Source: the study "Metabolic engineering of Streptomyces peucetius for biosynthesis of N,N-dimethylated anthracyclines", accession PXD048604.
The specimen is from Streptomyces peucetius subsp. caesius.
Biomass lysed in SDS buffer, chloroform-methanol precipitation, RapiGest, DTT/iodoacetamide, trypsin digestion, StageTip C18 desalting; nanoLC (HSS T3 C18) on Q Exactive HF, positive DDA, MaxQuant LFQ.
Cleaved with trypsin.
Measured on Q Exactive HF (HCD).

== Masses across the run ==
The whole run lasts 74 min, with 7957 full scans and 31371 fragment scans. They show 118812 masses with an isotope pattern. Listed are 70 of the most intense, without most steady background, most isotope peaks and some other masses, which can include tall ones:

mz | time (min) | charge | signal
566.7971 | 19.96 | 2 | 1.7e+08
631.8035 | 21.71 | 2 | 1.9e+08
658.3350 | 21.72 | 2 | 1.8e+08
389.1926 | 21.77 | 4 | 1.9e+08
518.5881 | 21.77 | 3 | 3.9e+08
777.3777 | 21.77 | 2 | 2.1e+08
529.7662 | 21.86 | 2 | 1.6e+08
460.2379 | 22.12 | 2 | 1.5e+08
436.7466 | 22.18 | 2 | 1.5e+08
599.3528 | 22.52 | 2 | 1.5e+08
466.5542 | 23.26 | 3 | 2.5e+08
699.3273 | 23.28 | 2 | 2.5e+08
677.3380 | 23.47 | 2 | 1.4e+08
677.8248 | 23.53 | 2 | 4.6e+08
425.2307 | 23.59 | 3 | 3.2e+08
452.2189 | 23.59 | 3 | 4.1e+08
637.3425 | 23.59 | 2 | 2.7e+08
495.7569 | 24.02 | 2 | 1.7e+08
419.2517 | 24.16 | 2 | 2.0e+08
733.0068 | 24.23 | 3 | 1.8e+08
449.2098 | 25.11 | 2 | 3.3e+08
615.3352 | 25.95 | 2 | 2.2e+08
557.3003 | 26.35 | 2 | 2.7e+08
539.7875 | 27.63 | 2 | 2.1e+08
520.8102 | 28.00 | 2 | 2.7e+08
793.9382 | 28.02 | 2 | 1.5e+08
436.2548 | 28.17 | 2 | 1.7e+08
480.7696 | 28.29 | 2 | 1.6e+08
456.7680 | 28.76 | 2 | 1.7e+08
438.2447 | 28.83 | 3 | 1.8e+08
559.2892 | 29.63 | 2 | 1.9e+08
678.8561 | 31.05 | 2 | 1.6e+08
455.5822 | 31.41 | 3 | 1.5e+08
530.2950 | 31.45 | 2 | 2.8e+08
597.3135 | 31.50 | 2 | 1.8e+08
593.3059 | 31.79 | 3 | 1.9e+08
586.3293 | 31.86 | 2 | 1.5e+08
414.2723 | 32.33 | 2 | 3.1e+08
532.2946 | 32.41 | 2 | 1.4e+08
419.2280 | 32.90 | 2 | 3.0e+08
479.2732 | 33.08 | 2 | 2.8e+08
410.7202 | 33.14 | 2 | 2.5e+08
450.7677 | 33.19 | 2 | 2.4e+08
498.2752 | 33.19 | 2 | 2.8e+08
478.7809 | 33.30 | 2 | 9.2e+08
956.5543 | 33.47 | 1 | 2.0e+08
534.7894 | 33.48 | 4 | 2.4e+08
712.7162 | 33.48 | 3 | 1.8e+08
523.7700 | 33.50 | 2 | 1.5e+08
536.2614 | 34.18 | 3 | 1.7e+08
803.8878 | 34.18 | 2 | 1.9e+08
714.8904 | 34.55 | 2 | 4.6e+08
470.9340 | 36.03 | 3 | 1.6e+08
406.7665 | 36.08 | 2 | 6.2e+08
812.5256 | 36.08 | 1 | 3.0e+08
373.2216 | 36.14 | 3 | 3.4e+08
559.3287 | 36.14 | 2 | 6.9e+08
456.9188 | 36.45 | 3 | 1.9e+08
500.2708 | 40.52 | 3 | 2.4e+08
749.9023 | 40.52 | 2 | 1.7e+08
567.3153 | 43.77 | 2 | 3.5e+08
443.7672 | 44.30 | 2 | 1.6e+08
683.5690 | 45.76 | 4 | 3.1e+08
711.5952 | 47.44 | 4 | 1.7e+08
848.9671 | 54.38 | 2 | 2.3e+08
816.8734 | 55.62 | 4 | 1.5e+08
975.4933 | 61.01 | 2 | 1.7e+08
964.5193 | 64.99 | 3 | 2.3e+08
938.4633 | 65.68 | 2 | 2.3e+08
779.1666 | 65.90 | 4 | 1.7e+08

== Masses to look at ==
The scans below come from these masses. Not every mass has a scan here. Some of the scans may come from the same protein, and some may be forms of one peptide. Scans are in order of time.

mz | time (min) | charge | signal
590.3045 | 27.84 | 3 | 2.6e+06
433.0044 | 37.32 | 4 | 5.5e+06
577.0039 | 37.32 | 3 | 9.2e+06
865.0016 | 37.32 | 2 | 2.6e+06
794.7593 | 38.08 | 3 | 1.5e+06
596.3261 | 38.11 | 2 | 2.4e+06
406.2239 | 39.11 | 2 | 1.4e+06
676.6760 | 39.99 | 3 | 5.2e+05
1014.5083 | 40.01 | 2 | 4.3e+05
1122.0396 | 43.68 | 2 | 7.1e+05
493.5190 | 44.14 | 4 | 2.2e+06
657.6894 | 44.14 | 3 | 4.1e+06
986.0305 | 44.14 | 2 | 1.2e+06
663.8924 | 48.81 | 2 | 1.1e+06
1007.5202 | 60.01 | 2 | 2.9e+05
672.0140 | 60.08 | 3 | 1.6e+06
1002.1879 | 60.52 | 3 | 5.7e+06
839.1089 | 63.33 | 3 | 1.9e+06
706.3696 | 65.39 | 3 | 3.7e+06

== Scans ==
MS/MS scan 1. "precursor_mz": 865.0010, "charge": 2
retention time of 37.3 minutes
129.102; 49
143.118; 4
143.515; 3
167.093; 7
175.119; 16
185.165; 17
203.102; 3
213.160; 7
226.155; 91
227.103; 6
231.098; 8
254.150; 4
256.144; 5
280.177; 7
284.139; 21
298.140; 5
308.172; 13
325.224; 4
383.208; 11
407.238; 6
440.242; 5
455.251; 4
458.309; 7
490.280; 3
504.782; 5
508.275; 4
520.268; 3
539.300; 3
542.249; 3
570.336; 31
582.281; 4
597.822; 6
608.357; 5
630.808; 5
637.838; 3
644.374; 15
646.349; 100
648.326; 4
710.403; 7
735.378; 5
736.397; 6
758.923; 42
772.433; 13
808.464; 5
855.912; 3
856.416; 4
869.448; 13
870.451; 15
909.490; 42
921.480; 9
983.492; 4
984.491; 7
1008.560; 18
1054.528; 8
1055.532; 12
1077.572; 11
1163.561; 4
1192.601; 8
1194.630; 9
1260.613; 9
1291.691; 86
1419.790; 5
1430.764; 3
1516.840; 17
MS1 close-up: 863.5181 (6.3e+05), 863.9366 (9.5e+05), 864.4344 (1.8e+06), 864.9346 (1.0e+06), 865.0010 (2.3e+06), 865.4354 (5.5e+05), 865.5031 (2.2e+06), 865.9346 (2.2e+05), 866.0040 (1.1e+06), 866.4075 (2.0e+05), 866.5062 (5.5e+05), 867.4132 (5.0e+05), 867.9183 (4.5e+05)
Likeliest peptide: IVPKPWVHQGELAVR
Confidence: 99%
Also possible: none
Fragment assignments: {"y1+": 175.119, "a2+": 185.165, "b2+": 213.160, "int PK": 226.155, "int PW-CO": 256.144, "int PW": 284.139, "int VPK": 325.224, "int PWV": 383.208, "y8++": 455.251, "y4+": 458.309, "y9++": 504.782, "int PWVH": 520.268, "y10++": 597.822, "int PKPWV": 608.357, "y11-NH3++": 637.838, "y6+": 644.374, "y11++": 646.349, "int PWVHQ": 648.326, "y12++": 710.403, "y13++": 758.923, "y7+": 772.433, "y14++": 808.464, "y8+": 909.490, "y9+": 1008.560, "y10+": 1194.630, "y11+": 1291.691, "y12+": 1419.790, "y13+": 1516.840}

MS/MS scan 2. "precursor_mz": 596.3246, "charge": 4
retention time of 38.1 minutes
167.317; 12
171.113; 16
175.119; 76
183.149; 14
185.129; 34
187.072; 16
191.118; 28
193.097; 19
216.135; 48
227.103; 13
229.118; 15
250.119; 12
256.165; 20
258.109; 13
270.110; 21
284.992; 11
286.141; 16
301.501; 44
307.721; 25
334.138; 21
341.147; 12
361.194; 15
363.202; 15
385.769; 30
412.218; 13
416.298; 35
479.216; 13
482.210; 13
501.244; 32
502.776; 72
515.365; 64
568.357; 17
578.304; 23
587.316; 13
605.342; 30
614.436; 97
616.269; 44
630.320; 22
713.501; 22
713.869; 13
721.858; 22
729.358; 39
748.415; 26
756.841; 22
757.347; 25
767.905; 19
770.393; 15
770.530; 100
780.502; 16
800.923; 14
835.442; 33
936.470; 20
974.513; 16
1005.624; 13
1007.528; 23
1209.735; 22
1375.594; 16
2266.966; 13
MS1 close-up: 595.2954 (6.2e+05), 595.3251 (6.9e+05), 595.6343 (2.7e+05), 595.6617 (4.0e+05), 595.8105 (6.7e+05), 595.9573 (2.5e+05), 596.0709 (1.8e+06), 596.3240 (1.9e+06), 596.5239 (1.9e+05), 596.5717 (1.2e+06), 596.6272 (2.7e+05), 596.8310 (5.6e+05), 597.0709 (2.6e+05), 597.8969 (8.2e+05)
Likeliest peptide: SKFADAAADGHTPGDAVGVVVLKR isolated at M+1
Confidence: 90%
Also possible: none
Fragment assignments: {"y1+": 175.119, "b2+": 216.135, "int VGV": 256.165, "int ADA": 258.109, "int PGD": 270.110, "int DAV": 286.141, "y5++": 307.721, "int FAD": 334.138, "int PGDA": 341.147, "b3+": 363.202, "y7++": 385.769, "y3+": 416.298, "y4+": 515.365, "y5+": 614.436, "y6+": 713.501, "b16++": 756.841, "b16++ M+1": 757.347, "y7+": 770.530, "y20++": 974.513, "y12+": 1209.735}

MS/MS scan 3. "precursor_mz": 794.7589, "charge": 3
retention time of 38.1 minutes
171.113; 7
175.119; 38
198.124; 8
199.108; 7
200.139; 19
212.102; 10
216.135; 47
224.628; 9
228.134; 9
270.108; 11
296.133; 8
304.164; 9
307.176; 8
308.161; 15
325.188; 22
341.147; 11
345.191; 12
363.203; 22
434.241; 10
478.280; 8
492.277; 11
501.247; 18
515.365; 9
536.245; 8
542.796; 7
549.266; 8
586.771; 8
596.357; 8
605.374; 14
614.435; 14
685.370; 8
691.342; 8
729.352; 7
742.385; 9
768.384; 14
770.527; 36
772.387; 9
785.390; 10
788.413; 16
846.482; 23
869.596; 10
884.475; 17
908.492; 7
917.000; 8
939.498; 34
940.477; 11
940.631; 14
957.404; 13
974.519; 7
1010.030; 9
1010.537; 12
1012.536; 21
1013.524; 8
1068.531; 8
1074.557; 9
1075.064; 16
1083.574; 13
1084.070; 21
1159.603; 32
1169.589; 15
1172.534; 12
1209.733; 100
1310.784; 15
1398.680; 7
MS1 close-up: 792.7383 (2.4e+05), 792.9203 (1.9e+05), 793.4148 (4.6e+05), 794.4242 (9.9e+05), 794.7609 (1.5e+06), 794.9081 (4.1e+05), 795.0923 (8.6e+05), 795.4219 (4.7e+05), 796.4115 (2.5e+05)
Likeliest peptide: SKFADAAADGHTPGDAVGVVVLKR isolated at M+1
Confidence: 99%
Also possible: none
Fragment assignments: {"int AV": 171.113, "y1+": 175.119, "b2-H2O+": 198.124, "b2-NH3+": 199.108, "y3-NH3++": 200.139, "b2+": 216.135, "int AVG": 228.134, "int PGD": 270.108, "int GHT": 296.133, "int PGDA": 341.147, "b3-H2O+": 345.191, "b3+": 363.203, "b4+": 434.241, "y4+": 515.365, "b11++": 536.245, "b5+": 549.266, "b12++": 586.771, "y12++": 605.374, "y5+": 614.435, "b7+": 691.342, "y7+": 770.527, "precursor-H2O+++": 788.413, "y8+": 869.596, "y19-NH3++": 908.492, "y19++": 917.000, "y9+": 940.631, "y20++": 974.519, "y21++": 1010.030, "y21++ M+1": 1010.537, "y22-H2O++": 1074.557, "y22-NH3++": 1075.064, "y22++": 1083.574, "y22++ M+1": 1084.070, "b12+": 1172.534, "y12+": 1209.733, "y13+": 1310.784}

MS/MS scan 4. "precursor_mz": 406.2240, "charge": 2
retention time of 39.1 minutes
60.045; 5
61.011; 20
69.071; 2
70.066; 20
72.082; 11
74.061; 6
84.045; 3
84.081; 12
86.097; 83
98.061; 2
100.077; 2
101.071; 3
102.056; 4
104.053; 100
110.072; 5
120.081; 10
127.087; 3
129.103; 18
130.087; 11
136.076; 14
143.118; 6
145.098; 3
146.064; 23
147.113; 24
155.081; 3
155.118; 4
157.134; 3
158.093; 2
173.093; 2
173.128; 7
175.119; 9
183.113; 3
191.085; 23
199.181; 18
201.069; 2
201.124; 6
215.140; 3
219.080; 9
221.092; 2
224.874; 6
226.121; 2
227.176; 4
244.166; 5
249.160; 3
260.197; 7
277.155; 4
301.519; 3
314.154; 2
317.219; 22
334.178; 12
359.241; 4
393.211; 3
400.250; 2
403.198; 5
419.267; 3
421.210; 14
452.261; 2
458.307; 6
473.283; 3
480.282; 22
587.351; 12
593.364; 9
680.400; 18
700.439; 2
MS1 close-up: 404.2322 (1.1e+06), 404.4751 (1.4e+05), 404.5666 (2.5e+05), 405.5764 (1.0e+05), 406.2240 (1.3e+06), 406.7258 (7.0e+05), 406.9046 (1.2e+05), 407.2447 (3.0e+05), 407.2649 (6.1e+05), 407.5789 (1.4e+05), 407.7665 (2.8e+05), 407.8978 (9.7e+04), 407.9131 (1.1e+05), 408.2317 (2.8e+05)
Likeliest peptide: MSLYGIK
Confidence: 99%
Also possible: none
Protein: TIGR03085 family metal-binding protein (OGH68_08885, A0ABY6I6I9)
Fragment assignments: {"imm(S)": 60.045, "imm(K-NH3)": 84.081, "imm(L/I)": 86.097, "imm(M)": 104.053, "y1-H2O+": 129.103, "y1-NH3+": 130.087, "imm(Y)": 136.076, "y1+": 147.113, "int SL-CO": 173.128, "int SL-H2O": 183.113, "a2+": 191.085, "b2-H2O+": 201.069, "int SL": 201.124, "b2+": 219.080, "int YG": 221.092, "int LY-CO": 249.160, "y2+": 260.197, "int LY": 277.155, "b3-H2O+": 314.154, "y3+": 317.219, "int LYG": 334.178, "int SLYG": 421.210, "y4+": 480.282, "y5+": 593.364, "y6+": 680.400}

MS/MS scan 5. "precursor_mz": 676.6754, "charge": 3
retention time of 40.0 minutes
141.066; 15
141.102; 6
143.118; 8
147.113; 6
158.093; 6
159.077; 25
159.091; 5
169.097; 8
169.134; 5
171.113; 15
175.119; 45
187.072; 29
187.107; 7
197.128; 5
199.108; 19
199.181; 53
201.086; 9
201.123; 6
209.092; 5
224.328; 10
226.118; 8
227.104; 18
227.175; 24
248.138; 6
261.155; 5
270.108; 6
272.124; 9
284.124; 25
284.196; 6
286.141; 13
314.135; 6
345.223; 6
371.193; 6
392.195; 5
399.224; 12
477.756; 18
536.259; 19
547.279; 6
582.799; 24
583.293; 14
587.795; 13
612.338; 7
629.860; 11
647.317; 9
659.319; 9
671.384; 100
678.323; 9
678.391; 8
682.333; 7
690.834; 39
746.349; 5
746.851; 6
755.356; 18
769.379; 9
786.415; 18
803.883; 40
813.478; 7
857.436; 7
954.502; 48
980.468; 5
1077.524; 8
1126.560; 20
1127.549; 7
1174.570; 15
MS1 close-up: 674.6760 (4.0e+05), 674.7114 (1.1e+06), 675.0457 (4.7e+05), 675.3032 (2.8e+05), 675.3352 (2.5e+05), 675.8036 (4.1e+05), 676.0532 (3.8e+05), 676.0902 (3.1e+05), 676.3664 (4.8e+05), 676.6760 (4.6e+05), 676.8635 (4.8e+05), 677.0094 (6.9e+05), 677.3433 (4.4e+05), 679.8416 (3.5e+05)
Likeliest peptide: VAEALGAAGNPPSSVDTVMNK
Confidence: 90%
Also possible: none
Fragment assignments: {"a2+": 143.118, "y1+": 147.113, "b2+": 171.113, "y2+": 261.155, "b4+": 371.193, "y3+": 392.195, "y11++": 587.795, "b7+": 612.338, "y9+": 980.468, "y10+": 1077.524, "y11+": 1174.570}
Likely co-fragmented peptide: LLGDPADPGSLAAR, 2+, precursor 676.86. Ions: y1+ 175.119, b2+ 227.175, b3+ 284.196, b4+ 399.224, y7+ 671.384, y8+ 786.415, y10+ 954.502

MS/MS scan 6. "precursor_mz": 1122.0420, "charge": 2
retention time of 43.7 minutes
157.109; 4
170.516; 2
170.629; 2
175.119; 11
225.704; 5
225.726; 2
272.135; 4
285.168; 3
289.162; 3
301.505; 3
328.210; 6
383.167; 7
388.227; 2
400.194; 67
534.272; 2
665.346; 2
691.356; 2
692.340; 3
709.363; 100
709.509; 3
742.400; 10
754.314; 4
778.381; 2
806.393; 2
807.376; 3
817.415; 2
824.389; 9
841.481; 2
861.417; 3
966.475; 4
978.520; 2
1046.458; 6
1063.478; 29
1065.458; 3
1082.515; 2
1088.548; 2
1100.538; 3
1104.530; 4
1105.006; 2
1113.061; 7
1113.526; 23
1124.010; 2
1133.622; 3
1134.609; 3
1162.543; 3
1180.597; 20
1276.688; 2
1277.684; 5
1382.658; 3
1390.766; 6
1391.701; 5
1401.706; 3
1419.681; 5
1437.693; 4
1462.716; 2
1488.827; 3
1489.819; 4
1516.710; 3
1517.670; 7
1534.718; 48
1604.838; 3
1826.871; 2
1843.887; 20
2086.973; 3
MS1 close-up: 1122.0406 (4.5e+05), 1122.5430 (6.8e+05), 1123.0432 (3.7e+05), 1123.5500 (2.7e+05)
Likeliest peptide: no peptide assigned

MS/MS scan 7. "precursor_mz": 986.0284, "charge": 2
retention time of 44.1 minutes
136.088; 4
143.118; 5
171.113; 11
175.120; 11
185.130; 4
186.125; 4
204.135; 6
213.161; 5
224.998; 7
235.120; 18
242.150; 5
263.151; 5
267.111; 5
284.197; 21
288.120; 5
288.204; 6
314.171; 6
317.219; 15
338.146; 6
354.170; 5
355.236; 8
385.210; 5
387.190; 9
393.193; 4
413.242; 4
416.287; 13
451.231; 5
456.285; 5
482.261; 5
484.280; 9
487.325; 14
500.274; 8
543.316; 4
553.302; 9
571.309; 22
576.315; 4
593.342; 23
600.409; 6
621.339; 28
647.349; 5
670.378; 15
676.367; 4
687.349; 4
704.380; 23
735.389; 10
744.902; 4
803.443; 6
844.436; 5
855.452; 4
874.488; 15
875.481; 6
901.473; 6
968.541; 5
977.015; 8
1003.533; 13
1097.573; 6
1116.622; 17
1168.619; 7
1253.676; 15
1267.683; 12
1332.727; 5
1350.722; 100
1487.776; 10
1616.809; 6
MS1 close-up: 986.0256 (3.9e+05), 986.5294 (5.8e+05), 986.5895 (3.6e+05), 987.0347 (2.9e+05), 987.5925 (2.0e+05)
Likeliest peptide: AVLAEHPHLEAVPTLSMR
Confidence: 99%
Also possible: none
Fragment assignments: {"a2+": 143.118, "b2+": 171.113, "y1+": 175.120, "int LA": 185.130, "int VL": 213.161, "int HP": 235.120, "int EH": 267.111, "b3+": 284.197, "int LAE": 314.171, "int AEH": 338.146, "b4+": 355.236, "y3+": 393.193, "int VLAE": 413.242, "int LAEH": 451.231, "a5+": 456.285, "b5+": 484.280, "a6+": 593.342, "b6+": 621.339, "int PHLEAV": 647.349, "y6-NH3+": 687.349, "y6+": 704.380, "y13-H2O++": 735.389, "y7+": 803.443, "y15++": 844.436, "b8+": 855.452, "y8+": 874.488, "b9+": 968.541, "precursor-H2O++": 977.015, "y9+": 1003.533, "b10+": 1097.573, "y10+": 1116.622, "b11+": 1168.619, "y11+": 1253.676, "b12+": 1267.683, "y12-H2O+": 1332.727, "y12+": 1350.722, "y13+": 1487.776, "y14+": 1616.809}

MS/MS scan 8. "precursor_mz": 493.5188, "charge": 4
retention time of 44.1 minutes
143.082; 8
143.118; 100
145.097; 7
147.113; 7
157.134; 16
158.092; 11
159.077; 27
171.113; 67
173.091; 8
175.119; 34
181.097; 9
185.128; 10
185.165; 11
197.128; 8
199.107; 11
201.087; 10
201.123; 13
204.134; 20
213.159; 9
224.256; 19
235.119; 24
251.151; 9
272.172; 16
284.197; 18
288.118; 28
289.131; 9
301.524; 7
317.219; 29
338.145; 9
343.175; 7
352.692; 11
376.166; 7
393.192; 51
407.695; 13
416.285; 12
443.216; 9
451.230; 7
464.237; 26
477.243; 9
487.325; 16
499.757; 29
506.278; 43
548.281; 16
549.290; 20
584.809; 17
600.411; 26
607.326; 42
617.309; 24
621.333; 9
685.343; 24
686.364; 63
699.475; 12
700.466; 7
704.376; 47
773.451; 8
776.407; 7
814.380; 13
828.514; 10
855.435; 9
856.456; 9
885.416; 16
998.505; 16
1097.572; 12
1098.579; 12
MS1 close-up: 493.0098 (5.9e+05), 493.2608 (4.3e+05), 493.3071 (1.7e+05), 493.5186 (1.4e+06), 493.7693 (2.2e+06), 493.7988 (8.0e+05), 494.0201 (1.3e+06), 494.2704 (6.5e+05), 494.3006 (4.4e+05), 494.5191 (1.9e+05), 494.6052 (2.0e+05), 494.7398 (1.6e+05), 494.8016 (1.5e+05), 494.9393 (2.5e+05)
Same neutral mass as scan 7, in a different charge state and at about the same time. Recurring here: scan 7's b2+, b3+, b6+, b10+, y1+, y3+ and y6+.
Likeliest peptide: AVLAEHPHLEAVPTLSMR
Confidence: 99%
Also possible: none
Fragment assignments: {"a2+": 143.118, "int LA-CO": 157.134, "y1-NH3+": 158.092, "b2+": 171.113, "int AE-CO": 173.091, "y1+": 175.119, "int PT-H2O": 181.097, "int LA": 185.128, "int VL-CO": 185.165, "int VP": 197.128, "int PT": 199.107, "int AE": 201.087, "int LS": 201.123, "int VL": 213.159, "int HP": 235.119, "int HL": 251.151, "b3+": 284.197, "y2-NH3+": 289.131, "int AEH": 338.145, "y6++": 352.692, "y3-NH3+": 376.166, "y3+": 393.192, "int LAEH": 451.230, "int PHLE": 477.243, "y4+": 506.278, "int PHLEA": 548.281, "b10++": 549.290, "b11++": 584.809, "y5+": 607.326, "b6+": 621.333, "y6-H2O+": 686.364, "y6+": 704.376, "b10+": 1097.572, "b10+ M+1": 1098.579}

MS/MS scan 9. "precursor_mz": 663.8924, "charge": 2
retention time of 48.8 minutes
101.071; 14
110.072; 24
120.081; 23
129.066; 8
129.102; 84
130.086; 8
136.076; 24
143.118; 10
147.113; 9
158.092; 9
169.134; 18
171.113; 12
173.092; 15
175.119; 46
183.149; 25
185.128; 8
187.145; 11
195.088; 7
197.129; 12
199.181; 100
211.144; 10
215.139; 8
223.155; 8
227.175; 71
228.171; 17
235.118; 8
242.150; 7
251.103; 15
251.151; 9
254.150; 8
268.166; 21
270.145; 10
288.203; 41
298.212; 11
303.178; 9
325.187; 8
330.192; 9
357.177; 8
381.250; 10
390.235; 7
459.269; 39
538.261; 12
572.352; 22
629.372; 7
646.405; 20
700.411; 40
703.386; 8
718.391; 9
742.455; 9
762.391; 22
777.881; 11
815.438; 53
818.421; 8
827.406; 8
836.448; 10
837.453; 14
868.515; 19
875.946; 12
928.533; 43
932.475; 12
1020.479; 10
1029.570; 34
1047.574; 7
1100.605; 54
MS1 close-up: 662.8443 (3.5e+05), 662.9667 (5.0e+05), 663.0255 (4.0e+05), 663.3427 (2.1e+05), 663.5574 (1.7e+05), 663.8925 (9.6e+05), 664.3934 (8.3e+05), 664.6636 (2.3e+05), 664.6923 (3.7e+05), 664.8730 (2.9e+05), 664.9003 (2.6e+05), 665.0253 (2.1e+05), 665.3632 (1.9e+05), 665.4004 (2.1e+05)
Likeliest peptide: LLATLDQLGVQR
Confidence: 99%
Also possible: none
Protein: 4-carboxymuconolactone decarboxylase (pcaC, A0ABY6IEK1)
Fragment assignments: {"imm(Q)": 101.071, "int LG-CO": 143.118, "y1-NH3+": 158.092, "int LG": 171.113, "int AT": 173.092, "y1+": 175.119, "int LA": 185.128, "int TL-CO": 187.145, "int TL-H2O": 197.129, "a2+": 199.181, "int TL": 215.139, "b2+": 227.175, "int QL": 242.150, "b3+": 298.212, "y2+": 303.178, "int LDQ": 357.177, "b4-H2O+": 381.250, "y4+": 459.269, "y5+": 572.352, "y6+": 700.411, "y7+": 815.438, "b8+": 868.515, "y9+": 1029.570, "y10+": 1100.605}

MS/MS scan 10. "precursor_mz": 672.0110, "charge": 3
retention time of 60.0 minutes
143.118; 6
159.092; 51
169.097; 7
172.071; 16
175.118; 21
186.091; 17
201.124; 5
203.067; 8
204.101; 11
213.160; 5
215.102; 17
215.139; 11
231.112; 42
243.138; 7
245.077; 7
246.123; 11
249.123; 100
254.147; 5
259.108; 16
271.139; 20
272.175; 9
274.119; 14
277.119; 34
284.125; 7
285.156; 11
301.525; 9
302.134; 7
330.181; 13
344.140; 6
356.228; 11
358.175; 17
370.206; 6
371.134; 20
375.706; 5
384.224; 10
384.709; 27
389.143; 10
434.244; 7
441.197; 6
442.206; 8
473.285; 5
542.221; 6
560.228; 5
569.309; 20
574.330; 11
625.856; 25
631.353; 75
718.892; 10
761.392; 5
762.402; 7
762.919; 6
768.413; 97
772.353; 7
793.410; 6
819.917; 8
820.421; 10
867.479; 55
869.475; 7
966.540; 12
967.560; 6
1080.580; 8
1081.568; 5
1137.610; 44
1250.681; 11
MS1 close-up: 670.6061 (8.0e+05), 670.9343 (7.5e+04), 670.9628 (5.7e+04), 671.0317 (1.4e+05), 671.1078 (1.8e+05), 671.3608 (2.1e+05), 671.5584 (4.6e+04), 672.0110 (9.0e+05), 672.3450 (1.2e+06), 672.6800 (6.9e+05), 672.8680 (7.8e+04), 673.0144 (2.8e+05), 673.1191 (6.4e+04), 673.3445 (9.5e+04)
Likeliest peptide: EFVDSWLGNVVHGTAGAVR
Confidence: 99%
Also possible: none
Fragment assignments: {"imm(W)": 159.092, "int GN": 172.071, "y1+": 175.118, "int DS": 203.067, "int VD": 215.102, "int SW-CO": 246.123, "a2+": 249.123, "b2-H2O+": 259.108, "int GNV": 271.139, "int SW": 274.119, "b2+": 277.119, "int VDS-H2O": 284.125, "int LGN": 285.156, "int VDS": 302.134, "b3-H2O+": 358.175, "int GNVV": 370.206, "int DSW-H2O": 371.134, "y8-H2O++": 375.706, "int LGNV": 384.224, "y8++": 384.709, "int DSW": 389.143, "y9++": 434.244, "y5+": 473.285, "b5-H2O+": 560.228, "y12++": 569.309, "y6+": 574.330, "y13++": 625.856, "y7+": 631.353, "y14++": 718.892, "y15++": 762.402, "y8+": 768.413, "y16++": 819.917, "y16++ M+1": 820.421, "y9+": 867.479, "y10+": 966.540, "y11+": 1080.580, "y12+": 1137.610, "y13+": 1250.681}

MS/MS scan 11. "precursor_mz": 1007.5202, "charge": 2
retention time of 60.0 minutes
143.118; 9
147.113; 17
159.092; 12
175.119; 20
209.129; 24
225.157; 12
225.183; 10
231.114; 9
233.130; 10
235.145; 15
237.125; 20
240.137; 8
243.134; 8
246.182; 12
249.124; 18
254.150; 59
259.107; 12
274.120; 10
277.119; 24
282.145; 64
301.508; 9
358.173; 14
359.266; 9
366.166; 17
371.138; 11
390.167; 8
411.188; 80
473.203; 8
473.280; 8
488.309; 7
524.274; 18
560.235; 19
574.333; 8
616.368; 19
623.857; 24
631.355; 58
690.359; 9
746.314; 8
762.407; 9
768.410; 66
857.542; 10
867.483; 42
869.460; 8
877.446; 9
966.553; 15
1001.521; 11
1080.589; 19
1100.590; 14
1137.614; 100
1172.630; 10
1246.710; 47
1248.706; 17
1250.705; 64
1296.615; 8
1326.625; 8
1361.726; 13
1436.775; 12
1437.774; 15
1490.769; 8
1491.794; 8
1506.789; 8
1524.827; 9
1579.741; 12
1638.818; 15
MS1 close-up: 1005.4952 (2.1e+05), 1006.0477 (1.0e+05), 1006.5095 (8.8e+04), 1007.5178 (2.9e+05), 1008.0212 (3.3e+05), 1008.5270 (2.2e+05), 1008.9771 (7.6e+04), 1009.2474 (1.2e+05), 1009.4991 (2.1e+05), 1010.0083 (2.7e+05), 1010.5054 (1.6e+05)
The same neutral mass as scan 10, in a different charge state and at about the same time. Recurring here: scan 10's y7+, y8+, y9+, y10+, y11+, y12+, y13+ and y15++.
Likeliest peptide: EFVDSWLGNVVHGTAGAVR
Confidence: 90%
Also possible: none
Fragment assignments: {"imm(W)": 159.092, "y1+": 175.119, "a2+": 249.124, "b2-H2O+": 259.107, "int SW": 274.120, "b2+": 277.119, "b3-H2O+": 358.173, "b4-H2O+": 473.203, "y5+": 473.280, "b5-H2O+": 560.235, "y6+": 574.333, "y7+": 631.355, "b6-H2O+": 746.314, "y15++": 762.407, "y8+": 768.410, "y9+": 867.483, "y17++": 869.460, "y10+": 966.553, "y11+": 1080.589, "y12+": 1137.614, "y13+": 1250.705, "y14+": 1436.775, "y14+ M+1": 1437.774, "y15-NH3+": 1506.789, "y16+": 1638.818}

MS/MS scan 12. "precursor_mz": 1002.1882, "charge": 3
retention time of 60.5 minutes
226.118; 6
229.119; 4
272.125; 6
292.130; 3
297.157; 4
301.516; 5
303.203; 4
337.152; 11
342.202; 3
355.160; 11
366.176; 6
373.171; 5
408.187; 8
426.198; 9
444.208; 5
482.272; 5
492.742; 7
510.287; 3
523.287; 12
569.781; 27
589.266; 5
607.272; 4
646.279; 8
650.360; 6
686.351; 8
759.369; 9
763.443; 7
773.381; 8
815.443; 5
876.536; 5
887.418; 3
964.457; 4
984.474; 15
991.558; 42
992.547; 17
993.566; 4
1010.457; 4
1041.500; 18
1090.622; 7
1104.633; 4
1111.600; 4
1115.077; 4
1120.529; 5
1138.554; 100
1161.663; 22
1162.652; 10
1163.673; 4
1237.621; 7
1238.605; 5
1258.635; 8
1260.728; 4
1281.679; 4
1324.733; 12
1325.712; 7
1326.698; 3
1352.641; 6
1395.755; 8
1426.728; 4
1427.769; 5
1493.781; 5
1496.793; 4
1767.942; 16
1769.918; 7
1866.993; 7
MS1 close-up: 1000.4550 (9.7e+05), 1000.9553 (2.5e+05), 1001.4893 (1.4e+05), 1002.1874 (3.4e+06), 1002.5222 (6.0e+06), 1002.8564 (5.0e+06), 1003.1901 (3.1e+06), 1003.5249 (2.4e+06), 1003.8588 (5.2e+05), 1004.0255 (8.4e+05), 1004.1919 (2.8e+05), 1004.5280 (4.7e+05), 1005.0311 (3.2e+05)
Likeliest peptide: EAATAYGLPLRDPALLDVPGPNSYGYGVK
Confidence: 99%
Also possible: none
Fragment assignments: {"int LD": 229.119, "b3+": 272.125, "int AYG": 292.130, "y3+": 303.203, "int LLD": 342.202, "b4-H2O+": 355.160, "int PGPN": 366.176, "b4+": 373.171, "b5-H2O+": 426.198, "b5+": 444.208, "int PLRD": 482.272, "y9++": 492.742, "y5+": 523.287, "y11++": 569.781, "b6-H2O+": 589.266, "b6+": 607.272, "b7-H2O+": 646.279, "int PLRDPA": 650.360, "y6+": 686.351, "b8-H2O+": 759.369, "y7+": 773.381, "y8+": 887.418, "y9+": 984.474, "y10+": 1041.500, "y11-H2O+": 1120.529, "y11+": 1138.554, "y12+": 1237.621, "b12+": 1258.635, "y13+": 1352.641, "b14+": 1426.728, "b17+": 1767.942, "b18+": 1866.993}

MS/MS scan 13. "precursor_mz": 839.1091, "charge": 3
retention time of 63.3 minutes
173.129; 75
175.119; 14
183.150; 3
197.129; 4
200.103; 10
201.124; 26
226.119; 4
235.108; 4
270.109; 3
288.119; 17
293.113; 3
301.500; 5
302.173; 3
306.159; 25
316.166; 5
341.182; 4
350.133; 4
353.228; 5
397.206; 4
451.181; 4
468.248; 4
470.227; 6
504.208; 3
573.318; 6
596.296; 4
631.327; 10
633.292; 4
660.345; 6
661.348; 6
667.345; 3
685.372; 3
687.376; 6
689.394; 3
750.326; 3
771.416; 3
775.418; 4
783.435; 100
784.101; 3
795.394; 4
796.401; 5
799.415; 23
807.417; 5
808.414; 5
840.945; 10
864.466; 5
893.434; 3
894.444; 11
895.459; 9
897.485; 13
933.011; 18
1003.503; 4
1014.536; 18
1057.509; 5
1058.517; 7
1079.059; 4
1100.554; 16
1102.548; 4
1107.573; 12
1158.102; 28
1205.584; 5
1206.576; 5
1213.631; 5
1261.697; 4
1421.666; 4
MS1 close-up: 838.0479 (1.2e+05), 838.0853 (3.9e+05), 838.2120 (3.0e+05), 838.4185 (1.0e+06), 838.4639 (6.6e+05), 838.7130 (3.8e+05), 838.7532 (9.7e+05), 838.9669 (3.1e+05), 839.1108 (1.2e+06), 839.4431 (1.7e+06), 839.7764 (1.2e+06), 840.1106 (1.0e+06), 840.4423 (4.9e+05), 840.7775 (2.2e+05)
Likeliest peptide: TVTGEYALDPVRLPGFPAPVEMR
Confidence: 99%
Also possible: none
Fragment assignments: {"a2+": 173.129, "y1+": 175.119, "int PV": 197.129, "b2+": 201.124, "int YA": 235.108, "int TGE-H2O": 270.109, "int TGE": 288.119, "int EY": 293.113, "b3+": 302.173, "y2+": 306.159, "y5++": 316.166, "b4-H2O+": 341.182, "int GEY": 350.133, "int PVR": 353.228, "int ALDP": 397.206, "int TGEY": 451.181, "b5-H2O+": 470.227, "y5+": 631.327, "b6-H2O+": 633.292, "y12++": 685.372, "y14++": 783.435, "y7+": 799.415, "y15++": 840.945, "y16++": 897.485, "y17++": 933.011, "y9+": 1003.503, "y18++": 1014.536, "y19++": 1079.059, "y10+": 1100.554, "y20++": 1107.573, "y21++": 1158.102, "y11+": 1213.631}

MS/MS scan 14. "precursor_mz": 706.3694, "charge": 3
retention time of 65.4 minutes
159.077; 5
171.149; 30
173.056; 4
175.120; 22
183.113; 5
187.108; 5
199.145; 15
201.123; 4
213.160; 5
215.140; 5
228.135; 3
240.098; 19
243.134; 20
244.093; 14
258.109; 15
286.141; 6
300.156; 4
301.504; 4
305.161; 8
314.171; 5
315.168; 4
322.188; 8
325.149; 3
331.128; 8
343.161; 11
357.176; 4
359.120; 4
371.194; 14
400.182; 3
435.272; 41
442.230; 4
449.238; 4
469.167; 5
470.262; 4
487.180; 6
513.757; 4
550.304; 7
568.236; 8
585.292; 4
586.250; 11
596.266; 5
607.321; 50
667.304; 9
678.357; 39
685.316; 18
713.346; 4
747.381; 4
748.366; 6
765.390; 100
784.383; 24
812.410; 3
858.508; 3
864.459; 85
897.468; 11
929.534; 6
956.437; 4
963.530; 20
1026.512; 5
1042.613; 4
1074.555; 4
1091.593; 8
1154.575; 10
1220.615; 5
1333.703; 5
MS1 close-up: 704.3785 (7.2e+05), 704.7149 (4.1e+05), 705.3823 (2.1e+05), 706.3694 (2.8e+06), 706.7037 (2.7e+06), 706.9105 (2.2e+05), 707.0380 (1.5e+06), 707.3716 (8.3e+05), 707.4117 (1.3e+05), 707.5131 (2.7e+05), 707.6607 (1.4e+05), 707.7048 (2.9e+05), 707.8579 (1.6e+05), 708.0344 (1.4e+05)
Likeliest peptide: unassigned
A peptide near this m/z would explain some peaks: VVDGAGNAVLEQVVSAGDIFR, 3+, precursor 706.04. Ions: y1+ 175.120, b2+ 199.145, b3+ 314.171, y2+ 322.188, b4+ 371.194, y3+ 435.272, b5+ 442.230, y5+ 607.321, y6+ 678.357, y7+ 765.390, y8+ 864.459, y9+ 963.530, y12+ 1333.703

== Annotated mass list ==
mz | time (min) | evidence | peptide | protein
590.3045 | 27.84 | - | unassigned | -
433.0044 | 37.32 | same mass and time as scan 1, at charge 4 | IVPKPWVHQGELAVR | -
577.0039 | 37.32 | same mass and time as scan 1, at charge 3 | IVPKPWVHQGELAVR | -
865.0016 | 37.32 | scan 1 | IVPKPWVHQGELAVR | -
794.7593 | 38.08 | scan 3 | SKFADAAADGHTPGDAVGVVVLKR isolated at M+1 | -
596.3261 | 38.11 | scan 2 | SKFADAAADGHTPGDAVGVVVLKR isolated at M+1 | -
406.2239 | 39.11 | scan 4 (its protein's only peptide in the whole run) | MSLYGIK | TIGR03085 family metal-binding protein (A0ABY6I6I9) (rests on one peptide)
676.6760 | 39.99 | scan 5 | VAEALGAAGNPPSSVDTVMNK | -
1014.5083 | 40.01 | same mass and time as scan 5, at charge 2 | VAEALGAAGNPPSSVDTVMNK | -
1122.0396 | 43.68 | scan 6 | unassigned | -
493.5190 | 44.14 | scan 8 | AVLAEHPHLEAVPTLSMR | -
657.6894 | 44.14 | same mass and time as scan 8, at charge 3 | AVLAEHPHLEAVPTLSMR | -
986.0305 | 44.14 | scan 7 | AVLAEHPHLEAVPTLSMR | -
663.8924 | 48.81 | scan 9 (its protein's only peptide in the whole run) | LLATLDQLGVQR | pcaC (rests on one peptide)
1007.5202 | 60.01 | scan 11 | EFVDSWLGNVVHGTAGAVR | -
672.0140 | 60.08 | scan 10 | EFVDSWLGNVVHGTAGAVR | -
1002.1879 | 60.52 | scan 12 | EAATAYGLPLRDPALLDVPGPNSYGYGVK | -
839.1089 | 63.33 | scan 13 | TVTGEYALDPVRLPGFPAPVEMR | -
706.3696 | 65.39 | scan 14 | unassigned | -